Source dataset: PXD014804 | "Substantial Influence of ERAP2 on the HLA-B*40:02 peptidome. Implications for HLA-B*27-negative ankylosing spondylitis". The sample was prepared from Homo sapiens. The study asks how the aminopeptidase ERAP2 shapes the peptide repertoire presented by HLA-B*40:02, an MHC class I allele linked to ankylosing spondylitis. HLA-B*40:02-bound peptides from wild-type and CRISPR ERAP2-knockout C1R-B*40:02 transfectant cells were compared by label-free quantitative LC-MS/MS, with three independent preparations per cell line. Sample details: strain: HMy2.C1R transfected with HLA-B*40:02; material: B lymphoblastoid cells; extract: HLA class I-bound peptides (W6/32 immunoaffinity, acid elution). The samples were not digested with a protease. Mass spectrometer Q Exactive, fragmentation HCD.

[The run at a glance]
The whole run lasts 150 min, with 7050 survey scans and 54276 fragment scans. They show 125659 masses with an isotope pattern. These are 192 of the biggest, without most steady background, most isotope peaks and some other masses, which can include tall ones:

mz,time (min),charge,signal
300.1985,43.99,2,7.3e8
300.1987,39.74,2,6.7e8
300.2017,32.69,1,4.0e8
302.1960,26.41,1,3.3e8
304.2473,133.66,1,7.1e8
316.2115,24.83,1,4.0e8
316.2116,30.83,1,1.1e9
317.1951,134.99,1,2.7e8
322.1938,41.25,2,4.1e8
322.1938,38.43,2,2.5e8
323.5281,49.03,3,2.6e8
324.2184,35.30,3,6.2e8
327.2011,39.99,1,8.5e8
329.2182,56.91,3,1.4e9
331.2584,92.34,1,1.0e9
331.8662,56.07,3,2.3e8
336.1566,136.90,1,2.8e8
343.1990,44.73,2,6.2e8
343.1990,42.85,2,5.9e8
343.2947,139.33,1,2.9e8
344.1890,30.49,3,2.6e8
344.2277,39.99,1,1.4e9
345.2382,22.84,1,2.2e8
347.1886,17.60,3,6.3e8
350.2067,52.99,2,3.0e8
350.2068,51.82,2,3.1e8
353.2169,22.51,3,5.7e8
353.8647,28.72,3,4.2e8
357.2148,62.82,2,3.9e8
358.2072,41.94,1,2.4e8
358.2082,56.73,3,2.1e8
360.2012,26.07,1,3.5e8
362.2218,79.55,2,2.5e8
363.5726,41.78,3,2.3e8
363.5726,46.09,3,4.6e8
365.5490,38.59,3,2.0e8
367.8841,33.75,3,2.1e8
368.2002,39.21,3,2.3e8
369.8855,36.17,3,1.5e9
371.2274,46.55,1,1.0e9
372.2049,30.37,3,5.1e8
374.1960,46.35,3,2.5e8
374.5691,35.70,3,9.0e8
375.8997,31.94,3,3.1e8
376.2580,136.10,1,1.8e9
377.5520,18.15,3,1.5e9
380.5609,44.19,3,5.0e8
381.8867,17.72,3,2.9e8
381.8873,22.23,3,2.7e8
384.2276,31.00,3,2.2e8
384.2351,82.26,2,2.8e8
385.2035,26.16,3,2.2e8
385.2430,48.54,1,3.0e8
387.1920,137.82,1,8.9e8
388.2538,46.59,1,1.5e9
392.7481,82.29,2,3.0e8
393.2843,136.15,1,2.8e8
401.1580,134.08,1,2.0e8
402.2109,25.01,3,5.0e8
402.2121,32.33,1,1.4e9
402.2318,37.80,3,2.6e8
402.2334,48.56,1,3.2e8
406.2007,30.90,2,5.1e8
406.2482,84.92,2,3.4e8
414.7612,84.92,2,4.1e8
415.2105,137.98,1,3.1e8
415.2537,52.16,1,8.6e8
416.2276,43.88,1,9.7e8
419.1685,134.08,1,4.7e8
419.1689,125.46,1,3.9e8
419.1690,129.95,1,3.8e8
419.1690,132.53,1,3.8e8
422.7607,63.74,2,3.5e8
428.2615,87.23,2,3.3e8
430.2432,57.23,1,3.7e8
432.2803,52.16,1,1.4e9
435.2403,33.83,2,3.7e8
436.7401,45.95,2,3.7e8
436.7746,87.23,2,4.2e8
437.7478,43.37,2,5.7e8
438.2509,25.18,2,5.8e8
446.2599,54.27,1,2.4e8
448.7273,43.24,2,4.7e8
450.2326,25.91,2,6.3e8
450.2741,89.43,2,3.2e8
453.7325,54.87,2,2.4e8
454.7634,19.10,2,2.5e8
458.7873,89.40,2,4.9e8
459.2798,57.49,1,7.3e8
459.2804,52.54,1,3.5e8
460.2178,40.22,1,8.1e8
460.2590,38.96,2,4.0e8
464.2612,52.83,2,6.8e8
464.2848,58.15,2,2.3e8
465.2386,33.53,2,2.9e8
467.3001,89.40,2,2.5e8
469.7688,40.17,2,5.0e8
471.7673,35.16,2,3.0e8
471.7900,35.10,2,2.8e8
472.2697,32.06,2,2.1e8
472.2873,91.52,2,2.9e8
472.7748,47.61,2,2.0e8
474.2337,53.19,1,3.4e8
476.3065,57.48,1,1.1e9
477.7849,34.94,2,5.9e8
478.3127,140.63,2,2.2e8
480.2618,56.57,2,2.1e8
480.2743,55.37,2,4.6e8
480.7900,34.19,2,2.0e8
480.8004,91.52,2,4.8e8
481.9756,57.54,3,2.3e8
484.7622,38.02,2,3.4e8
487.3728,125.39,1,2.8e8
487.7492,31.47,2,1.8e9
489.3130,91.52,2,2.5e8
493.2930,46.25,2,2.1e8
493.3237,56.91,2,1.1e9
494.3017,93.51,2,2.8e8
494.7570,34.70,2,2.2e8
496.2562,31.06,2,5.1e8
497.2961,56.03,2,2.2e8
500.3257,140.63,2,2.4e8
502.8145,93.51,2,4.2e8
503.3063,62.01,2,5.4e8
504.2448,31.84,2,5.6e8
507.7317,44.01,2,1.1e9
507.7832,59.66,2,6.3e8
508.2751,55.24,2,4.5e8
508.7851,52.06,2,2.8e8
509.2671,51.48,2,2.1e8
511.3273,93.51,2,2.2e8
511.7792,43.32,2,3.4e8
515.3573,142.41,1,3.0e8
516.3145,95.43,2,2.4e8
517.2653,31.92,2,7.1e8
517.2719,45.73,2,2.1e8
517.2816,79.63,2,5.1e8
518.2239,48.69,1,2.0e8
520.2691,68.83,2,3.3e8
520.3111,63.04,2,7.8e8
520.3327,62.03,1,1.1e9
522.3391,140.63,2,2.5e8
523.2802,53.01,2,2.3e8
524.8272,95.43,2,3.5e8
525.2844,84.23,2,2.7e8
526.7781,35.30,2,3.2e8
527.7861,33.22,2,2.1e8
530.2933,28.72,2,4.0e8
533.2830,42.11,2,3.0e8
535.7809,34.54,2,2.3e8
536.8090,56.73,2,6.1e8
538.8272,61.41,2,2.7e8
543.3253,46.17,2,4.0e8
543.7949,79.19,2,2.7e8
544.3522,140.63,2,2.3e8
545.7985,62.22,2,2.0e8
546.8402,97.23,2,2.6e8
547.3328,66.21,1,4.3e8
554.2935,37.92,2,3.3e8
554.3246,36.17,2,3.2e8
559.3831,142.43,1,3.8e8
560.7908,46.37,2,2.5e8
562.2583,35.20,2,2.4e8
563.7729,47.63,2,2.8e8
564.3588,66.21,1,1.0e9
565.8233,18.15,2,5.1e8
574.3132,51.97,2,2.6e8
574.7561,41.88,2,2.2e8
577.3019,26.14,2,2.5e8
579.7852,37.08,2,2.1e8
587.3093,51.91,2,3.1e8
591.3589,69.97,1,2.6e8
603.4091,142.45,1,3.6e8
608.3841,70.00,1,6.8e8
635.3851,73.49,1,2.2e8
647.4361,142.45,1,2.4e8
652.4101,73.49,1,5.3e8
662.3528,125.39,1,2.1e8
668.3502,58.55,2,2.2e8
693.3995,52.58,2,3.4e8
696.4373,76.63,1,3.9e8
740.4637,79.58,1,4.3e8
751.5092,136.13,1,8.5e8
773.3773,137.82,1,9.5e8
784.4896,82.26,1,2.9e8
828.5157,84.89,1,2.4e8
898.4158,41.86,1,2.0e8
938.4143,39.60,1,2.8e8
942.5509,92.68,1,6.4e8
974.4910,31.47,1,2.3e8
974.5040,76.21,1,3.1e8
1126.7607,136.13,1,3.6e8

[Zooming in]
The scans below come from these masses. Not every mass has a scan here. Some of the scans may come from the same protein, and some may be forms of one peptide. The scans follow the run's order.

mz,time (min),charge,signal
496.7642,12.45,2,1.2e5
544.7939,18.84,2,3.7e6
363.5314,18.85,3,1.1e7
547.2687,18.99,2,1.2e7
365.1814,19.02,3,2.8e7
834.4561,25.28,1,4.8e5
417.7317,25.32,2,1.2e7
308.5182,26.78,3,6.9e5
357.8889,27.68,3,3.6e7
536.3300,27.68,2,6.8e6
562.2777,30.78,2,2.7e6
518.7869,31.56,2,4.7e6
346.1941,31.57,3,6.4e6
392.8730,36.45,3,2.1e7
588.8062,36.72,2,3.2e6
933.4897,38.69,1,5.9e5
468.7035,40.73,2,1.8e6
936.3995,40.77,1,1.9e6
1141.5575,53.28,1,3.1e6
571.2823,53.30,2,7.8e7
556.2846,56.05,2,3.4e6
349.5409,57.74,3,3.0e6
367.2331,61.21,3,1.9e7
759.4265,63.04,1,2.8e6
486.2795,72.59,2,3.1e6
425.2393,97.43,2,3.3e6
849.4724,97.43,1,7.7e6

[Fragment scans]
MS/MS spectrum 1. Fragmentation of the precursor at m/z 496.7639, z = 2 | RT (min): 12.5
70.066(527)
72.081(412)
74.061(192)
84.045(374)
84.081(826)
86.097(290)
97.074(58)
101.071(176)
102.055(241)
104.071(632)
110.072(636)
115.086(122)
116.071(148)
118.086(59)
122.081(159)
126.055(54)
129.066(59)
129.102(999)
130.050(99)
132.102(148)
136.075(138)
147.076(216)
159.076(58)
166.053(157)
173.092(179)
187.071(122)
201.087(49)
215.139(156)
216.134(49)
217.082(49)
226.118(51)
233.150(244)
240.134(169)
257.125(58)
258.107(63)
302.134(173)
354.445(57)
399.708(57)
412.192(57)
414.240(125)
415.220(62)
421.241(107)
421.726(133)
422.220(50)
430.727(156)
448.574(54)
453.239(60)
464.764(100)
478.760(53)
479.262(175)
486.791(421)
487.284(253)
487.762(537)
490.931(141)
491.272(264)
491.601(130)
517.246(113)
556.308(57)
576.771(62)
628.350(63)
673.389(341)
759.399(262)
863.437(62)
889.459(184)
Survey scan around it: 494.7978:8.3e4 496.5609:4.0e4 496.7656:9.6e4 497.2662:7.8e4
Matched peaks: no assignments
Hits: no reliable match

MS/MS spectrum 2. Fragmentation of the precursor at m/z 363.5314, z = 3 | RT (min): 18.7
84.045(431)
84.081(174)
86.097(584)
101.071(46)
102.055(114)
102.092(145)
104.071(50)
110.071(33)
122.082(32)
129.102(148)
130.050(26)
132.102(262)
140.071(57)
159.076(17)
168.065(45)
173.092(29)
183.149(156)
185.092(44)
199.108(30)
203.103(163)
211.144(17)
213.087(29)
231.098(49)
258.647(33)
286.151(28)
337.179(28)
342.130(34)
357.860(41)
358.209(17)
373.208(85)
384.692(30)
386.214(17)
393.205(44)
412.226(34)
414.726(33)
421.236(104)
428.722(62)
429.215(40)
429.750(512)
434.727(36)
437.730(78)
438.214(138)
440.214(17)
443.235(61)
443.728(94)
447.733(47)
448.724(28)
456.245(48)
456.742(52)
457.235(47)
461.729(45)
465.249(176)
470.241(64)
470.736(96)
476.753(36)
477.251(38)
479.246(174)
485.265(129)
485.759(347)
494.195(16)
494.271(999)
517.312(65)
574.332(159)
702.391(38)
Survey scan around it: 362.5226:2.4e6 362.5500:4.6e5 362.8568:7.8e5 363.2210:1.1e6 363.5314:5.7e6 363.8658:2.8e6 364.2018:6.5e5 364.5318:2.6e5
Matched peaks:
E-H2O immonium 84.045
L/I immonium 86.097
Q immonium 101.071
E immonium 102.055
y1 132.102
TA internal 173.092
a2 203.103
b2-H2O 213.087
b2 231.098
ER internal 286.151
p-NH3+++ 357.860
b7-NH3++ 384.692
GRTA internal 386.214
b7++ 393.205
y8-NH3++ 421.236
y8++ 429.750
b8-H2O++ 434.727
b8++ 443.728
b9-H2O++ 470.241
b9-NH3++ 470.736
b9++ 479.246
y9-H2O++ 485.265
y9-NH3++ 485.759
y9++ 494.271
y5 517.312
y6 574.332
y7 702.391
Hits:
#1 TERQGGRTAL 99%

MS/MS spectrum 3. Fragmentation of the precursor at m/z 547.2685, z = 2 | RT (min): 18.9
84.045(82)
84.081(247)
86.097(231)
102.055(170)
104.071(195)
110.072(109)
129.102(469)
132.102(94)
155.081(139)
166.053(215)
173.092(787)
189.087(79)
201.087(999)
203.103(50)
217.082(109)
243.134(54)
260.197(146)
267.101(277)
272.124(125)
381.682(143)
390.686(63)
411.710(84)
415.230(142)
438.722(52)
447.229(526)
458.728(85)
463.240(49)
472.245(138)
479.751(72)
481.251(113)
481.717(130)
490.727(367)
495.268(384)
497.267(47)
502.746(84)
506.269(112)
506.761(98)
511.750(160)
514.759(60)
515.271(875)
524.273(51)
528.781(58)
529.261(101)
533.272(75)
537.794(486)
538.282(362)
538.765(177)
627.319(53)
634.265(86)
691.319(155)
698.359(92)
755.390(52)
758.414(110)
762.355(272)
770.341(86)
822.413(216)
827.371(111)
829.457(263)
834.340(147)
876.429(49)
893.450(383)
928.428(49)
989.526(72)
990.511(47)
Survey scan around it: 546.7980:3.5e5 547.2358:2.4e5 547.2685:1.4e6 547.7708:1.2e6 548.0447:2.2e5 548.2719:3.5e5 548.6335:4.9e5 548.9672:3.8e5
Matched peaks:
E-H2O immonium 84.045
K-NH3 immonium 84.081
L/I immonium 86.097
E immonium 102.055
y1 132.102
a2 173.092
b2 201.087
y2 260.197
b3 272.124
y7++ 411.710
y8-CH4SO++ 415.230
y8++ 447.229
y9-CH4SO++ 479.751
b9++ 481.717
y9-H2O++ 502.746
y9++ 511.750
p-CH4SO++ 515.271
y7-CH4SO 758.414
b8-CH4SO 770.341
y7 822.413
y8-CH4SO 829.457
b8 834.340
y8-NH3 876.429
y8 893.450
Hits:
#1 AEAGSRM[Oxidation]DKL 99%

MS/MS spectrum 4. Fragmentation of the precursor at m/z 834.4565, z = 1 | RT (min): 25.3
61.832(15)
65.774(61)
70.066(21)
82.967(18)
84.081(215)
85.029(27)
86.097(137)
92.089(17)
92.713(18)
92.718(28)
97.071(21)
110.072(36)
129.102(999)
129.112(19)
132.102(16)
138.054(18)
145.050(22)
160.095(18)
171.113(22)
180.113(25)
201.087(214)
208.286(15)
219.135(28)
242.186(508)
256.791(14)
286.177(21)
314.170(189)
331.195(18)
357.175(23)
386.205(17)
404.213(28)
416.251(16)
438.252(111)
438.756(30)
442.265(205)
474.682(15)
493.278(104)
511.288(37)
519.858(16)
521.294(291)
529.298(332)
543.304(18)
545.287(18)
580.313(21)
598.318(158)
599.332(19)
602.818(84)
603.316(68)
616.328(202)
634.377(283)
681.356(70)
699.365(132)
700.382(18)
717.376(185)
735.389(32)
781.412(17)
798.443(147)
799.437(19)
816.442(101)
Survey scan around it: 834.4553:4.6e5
Matched peaks:
K-NH3 immonium 84.081
L/I immonium 86.097
b2 201.087
y2 219.135
LK internal 242.186
a3 286.177
b3 314.170
KSST internal 404.213
LKSS internal 416.251
b4 442.265
b5-H2O 511.288
y5 521.294
b5 529.298
b6-H2O 598.318
b6 616.328
y6 634.377
b7-H2O 699.365
b7 717.376
p-H2O 816.442
Hits:
#1 AELKSSTV 99%

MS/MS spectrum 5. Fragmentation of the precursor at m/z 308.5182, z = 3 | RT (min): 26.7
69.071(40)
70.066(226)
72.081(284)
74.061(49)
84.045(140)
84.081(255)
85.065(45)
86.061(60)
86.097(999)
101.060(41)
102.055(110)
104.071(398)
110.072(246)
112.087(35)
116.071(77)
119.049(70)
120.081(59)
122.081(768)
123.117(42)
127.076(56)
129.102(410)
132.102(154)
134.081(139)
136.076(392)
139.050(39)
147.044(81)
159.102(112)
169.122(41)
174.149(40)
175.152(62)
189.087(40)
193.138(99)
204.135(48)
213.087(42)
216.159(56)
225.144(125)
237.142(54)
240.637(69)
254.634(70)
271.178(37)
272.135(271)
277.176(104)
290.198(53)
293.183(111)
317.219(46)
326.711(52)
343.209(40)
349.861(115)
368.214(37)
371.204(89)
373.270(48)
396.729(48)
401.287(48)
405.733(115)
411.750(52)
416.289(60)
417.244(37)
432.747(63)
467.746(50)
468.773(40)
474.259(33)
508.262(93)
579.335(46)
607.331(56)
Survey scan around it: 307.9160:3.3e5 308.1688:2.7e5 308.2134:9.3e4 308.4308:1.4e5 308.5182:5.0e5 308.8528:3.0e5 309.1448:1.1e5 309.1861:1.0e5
Matched peaks:
V immonium 72.081
K-NH3 immonium 84.081
L/I immonium 86.097
H immonium 110.072
R-NH3 immonium 112.087
y1 132.102
b4++ 254.634
b2 272.135
y5++ 277.176
y3 317.219
y6++ 326.711
a3 343.209
b6++ 368.214
b3 371.204
b7++ 396.729
y4 416.289
b4 508.262
a5 579.335
b5 607.331
Hits:
#1 RDVHVKGL 99%

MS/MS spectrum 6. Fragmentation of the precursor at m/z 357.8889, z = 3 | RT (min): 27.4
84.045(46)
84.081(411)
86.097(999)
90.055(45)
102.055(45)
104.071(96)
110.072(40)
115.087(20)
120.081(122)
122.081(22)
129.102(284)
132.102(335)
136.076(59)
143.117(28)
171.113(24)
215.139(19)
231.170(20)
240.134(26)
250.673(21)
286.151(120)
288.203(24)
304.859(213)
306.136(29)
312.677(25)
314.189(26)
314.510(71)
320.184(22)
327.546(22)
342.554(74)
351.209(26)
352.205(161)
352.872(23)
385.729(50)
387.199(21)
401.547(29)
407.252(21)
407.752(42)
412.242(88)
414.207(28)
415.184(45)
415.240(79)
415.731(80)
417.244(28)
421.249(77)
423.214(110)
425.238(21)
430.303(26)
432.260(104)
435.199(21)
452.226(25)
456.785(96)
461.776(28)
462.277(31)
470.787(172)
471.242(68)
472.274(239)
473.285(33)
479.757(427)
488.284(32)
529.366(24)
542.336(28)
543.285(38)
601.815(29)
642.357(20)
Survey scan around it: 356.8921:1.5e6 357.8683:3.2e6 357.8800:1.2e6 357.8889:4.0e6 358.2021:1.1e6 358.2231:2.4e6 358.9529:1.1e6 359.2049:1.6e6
Matched peaks:
E-H2O immonium 84.045
K-NH3 immonium 84.081
L/I immonium 86.097
E immonium 102.055
y1 132.102
y2 231.170
b2 286.151
b5-H2O++ 312.677
b6++ 385.729
a3 387.199
b7-H2O++ 412.242
b7++ 421.249
y4 430.303
b8-H2O++ 461.776
b8-H2O++ isotope 462.277
b8++ 470.787
y5 529.366
b4 543.285
b5 642.357
Hits:
#1 REEKVKAVL 99%

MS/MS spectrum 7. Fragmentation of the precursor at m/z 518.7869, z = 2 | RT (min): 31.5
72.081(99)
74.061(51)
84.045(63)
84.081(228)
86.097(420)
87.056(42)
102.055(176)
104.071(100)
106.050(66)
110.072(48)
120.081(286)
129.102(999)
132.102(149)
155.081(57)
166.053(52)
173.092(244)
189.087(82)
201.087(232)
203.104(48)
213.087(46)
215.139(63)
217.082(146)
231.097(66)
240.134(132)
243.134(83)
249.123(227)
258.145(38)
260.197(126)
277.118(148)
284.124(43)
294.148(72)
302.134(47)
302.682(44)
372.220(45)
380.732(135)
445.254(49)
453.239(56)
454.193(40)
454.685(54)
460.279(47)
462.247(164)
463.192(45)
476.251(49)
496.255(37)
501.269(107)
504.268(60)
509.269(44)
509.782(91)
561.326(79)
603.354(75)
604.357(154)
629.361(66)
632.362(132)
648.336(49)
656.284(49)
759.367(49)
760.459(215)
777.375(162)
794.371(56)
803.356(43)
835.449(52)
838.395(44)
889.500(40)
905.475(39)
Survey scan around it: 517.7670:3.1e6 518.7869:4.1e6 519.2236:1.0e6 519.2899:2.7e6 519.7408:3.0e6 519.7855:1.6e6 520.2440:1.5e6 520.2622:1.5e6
Matched peaks:
T immonium 74.061
E-H2O immonium 84.045
K-NH3 immonium 84.081
L/I immonium 86.097
E immonium 102.055
F immonium 120.081
y1 132.102
a2 249.123
y2 260.197
b2 277.118
TAE-H2O internal 284.124
TAE internal 302.134
y7++ 380.732
y8++ 445.254
b8++ 453.239
y4 460.279
b4 476.251
p-H2O++ 509.782
y5 561.326
y6 632.362
b6 648.336
b7-H2O 759.367
y7 760.459
b7 777.375
y8 889.500
b8 905.475
Hits:
#1 FEKATAEKI 99%

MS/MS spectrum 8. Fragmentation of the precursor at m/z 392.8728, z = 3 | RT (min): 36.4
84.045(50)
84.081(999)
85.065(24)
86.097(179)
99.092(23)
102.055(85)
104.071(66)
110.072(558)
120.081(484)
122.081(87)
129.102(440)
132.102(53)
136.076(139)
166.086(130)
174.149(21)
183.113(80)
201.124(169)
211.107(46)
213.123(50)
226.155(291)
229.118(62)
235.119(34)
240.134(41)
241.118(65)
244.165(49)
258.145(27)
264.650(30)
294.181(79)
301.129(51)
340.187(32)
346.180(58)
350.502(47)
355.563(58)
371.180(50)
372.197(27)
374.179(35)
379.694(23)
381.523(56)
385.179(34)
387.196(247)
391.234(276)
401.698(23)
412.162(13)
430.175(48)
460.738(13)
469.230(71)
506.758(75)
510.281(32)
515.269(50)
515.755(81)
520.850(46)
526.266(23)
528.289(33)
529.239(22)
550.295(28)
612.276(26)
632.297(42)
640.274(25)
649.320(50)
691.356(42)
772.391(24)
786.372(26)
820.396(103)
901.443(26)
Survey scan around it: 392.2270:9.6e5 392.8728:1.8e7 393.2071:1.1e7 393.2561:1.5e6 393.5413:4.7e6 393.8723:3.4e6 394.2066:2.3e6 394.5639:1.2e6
Matched peaks:
E-H2O immonium 84.045
K-NH3 immonium 84.081
E immonium 102.055
H immonium 110.072
F immonium 120.081
Y immonium 136.076
y1 166.086
EV-CO internal 201.124
EV-H2O internal 211.107
PK internal 226.155
EV internal 229.118
b4-NH3++ 235.119
b2-H2O 240.134
b2-NH3 241.118
b2 258.145
y4++ 264.650
y2 294.181
YH internal 301.129
b3-NH3 340.187
y5++ 346.180
b6-NH3++ 385.179
p-NH3+++ 387.196
y3 391.234
y6-H2O++ 401.698
EYH-H2O internal 412.162
EYH internal 430.175
b4-NH3 469.230
y4-H2O 510.281
y8-H2O++ 515.755
y4 528.289
VEYH internal 529.239
b5-NH3 632.297
b5 649.320
y5 691.356
b6 786.372
y6 820.396
Hits:
#1 KEVEYHPKF 99%

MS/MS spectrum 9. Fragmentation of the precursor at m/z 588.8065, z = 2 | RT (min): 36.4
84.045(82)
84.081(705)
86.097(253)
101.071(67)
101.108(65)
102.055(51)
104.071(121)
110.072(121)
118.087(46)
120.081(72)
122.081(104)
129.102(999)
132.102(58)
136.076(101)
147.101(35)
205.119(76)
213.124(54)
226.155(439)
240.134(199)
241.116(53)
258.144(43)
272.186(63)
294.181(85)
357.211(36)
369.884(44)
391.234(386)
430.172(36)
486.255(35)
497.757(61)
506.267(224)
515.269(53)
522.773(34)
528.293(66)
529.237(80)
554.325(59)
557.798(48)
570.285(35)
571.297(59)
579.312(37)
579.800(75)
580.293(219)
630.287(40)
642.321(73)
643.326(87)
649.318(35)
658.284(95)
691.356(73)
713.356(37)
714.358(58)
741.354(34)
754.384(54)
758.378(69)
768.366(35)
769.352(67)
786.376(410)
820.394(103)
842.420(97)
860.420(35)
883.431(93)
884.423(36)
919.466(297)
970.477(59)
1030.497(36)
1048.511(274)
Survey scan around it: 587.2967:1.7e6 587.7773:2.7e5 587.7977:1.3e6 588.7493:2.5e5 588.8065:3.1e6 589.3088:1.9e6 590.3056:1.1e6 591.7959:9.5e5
Same neutral mass as scan 8, at another charge and at about the same time. Shared peaks include that scan's b2, b5, b6, y2, y3, y4, y5 and y6.
Matched peaks:
E-H2O immonium 84.045
K-NH3 immonium 84.081
a1 101.108
E immonium 102.055
H immonium 110.072
F immonium 120.081
Y immonium 136.076
PK internal 226.155
b2-H2O 240.134
b2-NH3 241.116
b2 258.144
y2 294.181
b3 357.211
y3 391.234
EYH internal 430.172
b4 486.255
b8-NH3++ 497.757
b8++ 506.267
y4 528.293
VEYH internal 529.237
p-H2O++ 579.800
p-NH3++ 580.293
b5 649.318
y5 691.356
a6 758.378
b6-H2O 768.366
b6-NH3 769.352
b6 786.376
y6 820.394
b7 883.431
y7 919.466
y8-H2O 1030.497
y8 1048.511
Hits:
#1 KEVEYHPKF 99%

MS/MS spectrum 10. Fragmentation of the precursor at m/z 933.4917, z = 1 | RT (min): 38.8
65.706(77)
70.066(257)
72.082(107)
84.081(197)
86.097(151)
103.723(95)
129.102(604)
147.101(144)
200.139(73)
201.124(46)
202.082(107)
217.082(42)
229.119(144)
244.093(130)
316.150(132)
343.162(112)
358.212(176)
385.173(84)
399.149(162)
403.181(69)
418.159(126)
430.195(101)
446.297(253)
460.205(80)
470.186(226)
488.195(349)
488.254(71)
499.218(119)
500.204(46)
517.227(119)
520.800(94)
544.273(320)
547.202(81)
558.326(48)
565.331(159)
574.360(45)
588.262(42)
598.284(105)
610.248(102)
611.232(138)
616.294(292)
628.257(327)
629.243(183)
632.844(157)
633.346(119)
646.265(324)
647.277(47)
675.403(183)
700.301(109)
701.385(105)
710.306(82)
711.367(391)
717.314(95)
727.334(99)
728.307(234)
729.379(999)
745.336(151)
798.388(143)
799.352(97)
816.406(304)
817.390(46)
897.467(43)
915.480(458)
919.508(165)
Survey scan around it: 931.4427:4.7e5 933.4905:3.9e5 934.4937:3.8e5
Matched peaks:
V immonium 72.082
K-NH3 immonium 84.081
L/I immonium 86.097
b4-H2O 399.149
y4 446.297
a5 460.205
b5-H2O 470.186
b5 488.195
y6 574.360
b6-H2O 598.284
b6 616.294
y7 675.403
a7 701.385
b7-H2O 711.367
b7 729.379
b8 816.406
p-H2O 915.480
Hits:
#1 EETGAKISV 99%

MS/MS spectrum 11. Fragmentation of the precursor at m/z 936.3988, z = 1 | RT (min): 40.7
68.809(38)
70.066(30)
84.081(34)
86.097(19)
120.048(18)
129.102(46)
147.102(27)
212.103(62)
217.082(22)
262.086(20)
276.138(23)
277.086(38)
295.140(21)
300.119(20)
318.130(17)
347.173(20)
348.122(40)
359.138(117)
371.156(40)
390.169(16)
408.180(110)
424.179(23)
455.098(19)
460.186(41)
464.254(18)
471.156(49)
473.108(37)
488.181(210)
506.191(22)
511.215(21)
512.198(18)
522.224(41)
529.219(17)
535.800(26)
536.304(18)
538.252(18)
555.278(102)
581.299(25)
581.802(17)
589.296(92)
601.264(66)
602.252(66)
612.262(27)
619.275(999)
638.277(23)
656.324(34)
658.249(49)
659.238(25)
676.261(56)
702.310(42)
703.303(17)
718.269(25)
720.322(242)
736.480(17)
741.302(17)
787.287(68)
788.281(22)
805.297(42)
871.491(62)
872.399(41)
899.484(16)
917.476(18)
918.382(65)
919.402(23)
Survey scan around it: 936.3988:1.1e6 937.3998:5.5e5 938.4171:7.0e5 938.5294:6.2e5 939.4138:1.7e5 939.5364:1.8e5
Matched peaks:
P immonium 70.066
L/I immonium 86.097
PN internal 212.103
b2 217.082
NM[Oxidation] internal 262.086
M[Oxidation]E internal 277.086
b3 318.130
PNM[Oxidation] internal 359.138
y3-H2O 390.169
y3 408.180
TPNM[Oxidation] internal 460.186
PNM[Oxidation]E internal 488.181
b5-H2O 511.215
b5-NH3 512.198
y4 522.224
b5 529.219
y5-CH4SO 555.278
y5-H2O 601.264
y5-NH3 602.252
b6-CH4SO 612.262
y5 619.275
y6-CH4SO 656.324
b6-H2O 658.249
b6-NH3 659.238
b6 676.261
y6-H2O 702.310
y6-NH3 703.303
y6 720.322
b7-CH4SO 741.302
b7-H2O 787.287
b7-NH3 788.281
b7 805.297
p-CH4SO 872.399
p-H2O 918.382
Hits:
#1 SETPNM[Oxidation]EL 99%

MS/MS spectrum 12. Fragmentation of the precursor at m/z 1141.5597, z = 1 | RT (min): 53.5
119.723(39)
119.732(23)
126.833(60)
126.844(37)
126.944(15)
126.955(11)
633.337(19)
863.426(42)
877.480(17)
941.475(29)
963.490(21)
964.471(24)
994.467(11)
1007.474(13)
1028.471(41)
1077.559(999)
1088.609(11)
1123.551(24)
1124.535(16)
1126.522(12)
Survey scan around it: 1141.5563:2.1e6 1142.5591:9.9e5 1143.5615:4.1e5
Matched peaks:
b5 633.337
b7 863.426
y7-CH4SO 877.480
y7 941.475
p-CH4SO 1077.559
p-H2O 1123.551
p-NH3 1124.535
Hits:
#1 AEYIRTEM[Oxidation]L 90%

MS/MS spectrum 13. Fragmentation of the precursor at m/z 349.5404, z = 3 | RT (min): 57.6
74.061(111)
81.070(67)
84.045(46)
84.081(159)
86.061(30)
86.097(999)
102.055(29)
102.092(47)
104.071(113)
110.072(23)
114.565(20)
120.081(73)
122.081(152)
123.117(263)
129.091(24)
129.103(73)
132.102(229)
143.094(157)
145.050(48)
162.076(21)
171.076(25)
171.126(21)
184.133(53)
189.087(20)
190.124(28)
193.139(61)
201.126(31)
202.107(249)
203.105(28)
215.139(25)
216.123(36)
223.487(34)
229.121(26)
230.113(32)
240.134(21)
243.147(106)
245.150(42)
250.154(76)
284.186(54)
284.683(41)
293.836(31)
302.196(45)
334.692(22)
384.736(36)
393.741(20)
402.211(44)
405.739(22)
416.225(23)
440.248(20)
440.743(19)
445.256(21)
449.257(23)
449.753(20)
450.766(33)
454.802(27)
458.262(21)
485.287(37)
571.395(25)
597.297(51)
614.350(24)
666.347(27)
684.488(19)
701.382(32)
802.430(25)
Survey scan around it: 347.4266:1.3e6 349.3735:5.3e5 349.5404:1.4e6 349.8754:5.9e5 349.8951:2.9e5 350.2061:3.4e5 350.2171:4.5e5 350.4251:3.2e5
Matched peaks:
E-H2O immonium 84.045
K-NH3 immonium 84.081
L/I immonium 86.097
E immonium 102.055
y1 132.102
y2-H2O 201.126
b2-H2O 240.134
b7-H2O++ 405.739
b4-H2O 440.248
b8-H2O++ 449.257
b8-NH3++ 449.753
b4 458.262
Hits:
#1 KESLKELSL 45%
#2 none of these 55%

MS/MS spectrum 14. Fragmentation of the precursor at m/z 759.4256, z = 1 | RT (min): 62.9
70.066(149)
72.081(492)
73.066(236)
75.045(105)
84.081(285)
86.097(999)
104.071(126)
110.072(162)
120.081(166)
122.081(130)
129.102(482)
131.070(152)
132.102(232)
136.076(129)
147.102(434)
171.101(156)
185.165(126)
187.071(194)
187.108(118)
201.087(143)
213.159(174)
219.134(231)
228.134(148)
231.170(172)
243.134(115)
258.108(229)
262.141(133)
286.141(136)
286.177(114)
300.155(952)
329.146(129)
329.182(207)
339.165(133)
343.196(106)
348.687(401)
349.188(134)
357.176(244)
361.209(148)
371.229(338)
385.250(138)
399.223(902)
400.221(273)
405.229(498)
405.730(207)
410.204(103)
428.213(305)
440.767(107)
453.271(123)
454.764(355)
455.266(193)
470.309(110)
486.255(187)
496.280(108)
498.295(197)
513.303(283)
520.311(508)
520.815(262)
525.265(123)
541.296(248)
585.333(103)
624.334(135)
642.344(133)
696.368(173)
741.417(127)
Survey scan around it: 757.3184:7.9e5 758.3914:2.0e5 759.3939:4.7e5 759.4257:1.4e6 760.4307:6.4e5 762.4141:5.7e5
Matched peaks:
V immonium 72.081
L/I immonium 86.097
b2 187.071
y3 262.141
VVS internal 286.177
b3 300.155
y4-H2O 343.196
y4 361.209
a4 371.229
b4 399.223
b5 498.295
b6 585.333
b7-H2O 624.334
b7 642.344
p-H2O 741.417
Hits:
#1 GELVVSGV 99%

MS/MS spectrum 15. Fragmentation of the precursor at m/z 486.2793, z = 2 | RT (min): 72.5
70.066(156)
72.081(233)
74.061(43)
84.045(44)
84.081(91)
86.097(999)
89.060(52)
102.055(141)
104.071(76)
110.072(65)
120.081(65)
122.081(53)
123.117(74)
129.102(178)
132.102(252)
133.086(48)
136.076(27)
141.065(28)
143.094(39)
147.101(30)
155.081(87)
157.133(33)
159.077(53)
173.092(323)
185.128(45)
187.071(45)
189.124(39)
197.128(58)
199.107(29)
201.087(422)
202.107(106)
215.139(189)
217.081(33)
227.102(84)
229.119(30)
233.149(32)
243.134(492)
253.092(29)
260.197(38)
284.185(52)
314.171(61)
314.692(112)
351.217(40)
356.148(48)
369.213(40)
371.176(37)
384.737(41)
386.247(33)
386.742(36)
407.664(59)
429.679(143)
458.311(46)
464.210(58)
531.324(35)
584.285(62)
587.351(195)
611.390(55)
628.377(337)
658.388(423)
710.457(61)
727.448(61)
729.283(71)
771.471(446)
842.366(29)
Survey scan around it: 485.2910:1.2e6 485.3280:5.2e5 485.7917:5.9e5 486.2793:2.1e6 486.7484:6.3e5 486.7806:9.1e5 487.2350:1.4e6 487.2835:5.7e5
Matched peaks:
E-H2O immonium 84.045
L/I immonium 86.097
E immonium 102.055
y1 132.102
LA-CO internal 157.133
a2 173.092
LA internal 185.128
y2 189.124
b2 201.087
EL-CO internal 215.139
EL internal 243.134
b3 314.171
y4 458.311
y5 587.351
y6 658.388
y7 771.471
Hits:
#1 AELAERLGL 70%
#2 AELAEVRAL 25%

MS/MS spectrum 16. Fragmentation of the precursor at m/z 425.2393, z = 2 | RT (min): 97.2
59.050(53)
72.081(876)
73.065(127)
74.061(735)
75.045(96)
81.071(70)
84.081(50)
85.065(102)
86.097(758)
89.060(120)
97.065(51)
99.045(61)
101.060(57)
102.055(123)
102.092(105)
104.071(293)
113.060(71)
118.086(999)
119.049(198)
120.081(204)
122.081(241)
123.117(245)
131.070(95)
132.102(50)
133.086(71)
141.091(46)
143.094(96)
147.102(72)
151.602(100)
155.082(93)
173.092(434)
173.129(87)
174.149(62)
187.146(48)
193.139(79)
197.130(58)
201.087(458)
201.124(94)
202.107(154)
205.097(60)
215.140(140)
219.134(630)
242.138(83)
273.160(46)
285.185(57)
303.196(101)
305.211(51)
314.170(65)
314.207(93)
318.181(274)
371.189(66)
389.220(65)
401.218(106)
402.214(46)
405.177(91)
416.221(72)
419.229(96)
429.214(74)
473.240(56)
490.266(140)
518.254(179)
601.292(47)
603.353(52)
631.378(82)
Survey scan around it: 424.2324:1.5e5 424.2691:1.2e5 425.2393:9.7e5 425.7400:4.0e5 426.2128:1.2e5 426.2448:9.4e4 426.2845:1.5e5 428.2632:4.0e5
Matched peaks:
V immonium 72.081
T immonium 74.061
L/I immonium 86.097
E immonium 102.055
y1 118.086
F immonium 120.081
a2 173.092
LT-H2O internal 197.130
b2 201.087
y2-H2O 201.124
GF internal 205.097
LT internal 215.140
y2 219.134
b3 314.170
y3-H2O 314.207
IGF internal 318.181
b4 371.189
GFLT internal 419.229
a5 490.266
b5 518.254
y6-H2O 631.378
Hits:
#1 AEIGFLTV 99%

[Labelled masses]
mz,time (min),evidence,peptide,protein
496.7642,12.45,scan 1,unassigned,-
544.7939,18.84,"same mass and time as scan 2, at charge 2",TERQGGRTAL,NFKB2
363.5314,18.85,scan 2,TERQGGRTAL,NFKB2
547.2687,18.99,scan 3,AEAGSRM[Oxidation]DKL,CTNNA1 (or a close relative)
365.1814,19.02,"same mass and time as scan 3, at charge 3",AEAGSRM[Oxidation]DKL,CTNNA1 (or a close relative)
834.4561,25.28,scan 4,AELKSSTV,FAM50A (or a close relative)
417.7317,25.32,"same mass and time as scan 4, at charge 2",AELKSSTV,FAM50A (or a close relative)
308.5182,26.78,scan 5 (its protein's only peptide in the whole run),RDVHVKGL,NT5DC2 (rests on one peptide)
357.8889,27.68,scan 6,REEKVKAVL,DNAH17
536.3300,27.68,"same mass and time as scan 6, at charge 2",REEKVKAVL,DNAH17
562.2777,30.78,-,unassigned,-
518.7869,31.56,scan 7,FEKATAEKI,DNAH17
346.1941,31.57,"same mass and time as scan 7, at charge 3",FEKATAEKI,DNAH17
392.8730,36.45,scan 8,KEVEYHPKF,DNAH17
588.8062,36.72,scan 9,KEVEYHPKF,DNAH17
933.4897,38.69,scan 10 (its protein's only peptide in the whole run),EETGAKISV,KHDRBS1 (rests on one peptide)
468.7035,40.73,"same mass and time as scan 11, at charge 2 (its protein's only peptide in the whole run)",SETPNM[Oxidation]EL,S100PBP (rests on one peptide)
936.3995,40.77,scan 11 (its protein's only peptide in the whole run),SETPNM[Oxidation]EL,S100PBP (rests on one peptide)
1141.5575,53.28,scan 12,AEYIRTEM[Oxidation]L,DNAH17
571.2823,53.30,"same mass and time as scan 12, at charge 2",AEYIRTEM[Oxidation]L,DNAH17
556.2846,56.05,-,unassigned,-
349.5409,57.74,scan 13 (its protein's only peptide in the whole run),KESLKELSL (only a guess),"RNH1, if the peptide is right (rests on one peptide)"
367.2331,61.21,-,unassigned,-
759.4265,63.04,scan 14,GELVVSGV,CTNNA1
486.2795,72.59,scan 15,AELAERLGL (uncertain),"NFKB2, if the peptide is right"
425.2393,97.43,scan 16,AEIGFLTV,DNAH17
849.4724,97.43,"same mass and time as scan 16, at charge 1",AEIGFLTV,DNAH17

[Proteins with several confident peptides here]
- Scans 3 and 14: 2 peptides of Catenin alpha-1 (CTNNA1, P35221). These scans cover residues 750-759 and 805-812 of its 906 residues. 1 of the peptides could also come from a close relative.
- Scans 6, 7, 8, 9, 12 and 16: 5 peptides of Dynein axonemal heavy chain 17 (DNAH17, Q9UFH2). These scans cover residues 3300-3308, 3517-3525, 4108-4116, 4159-4166 and 4193-4201 of its 4462 residues.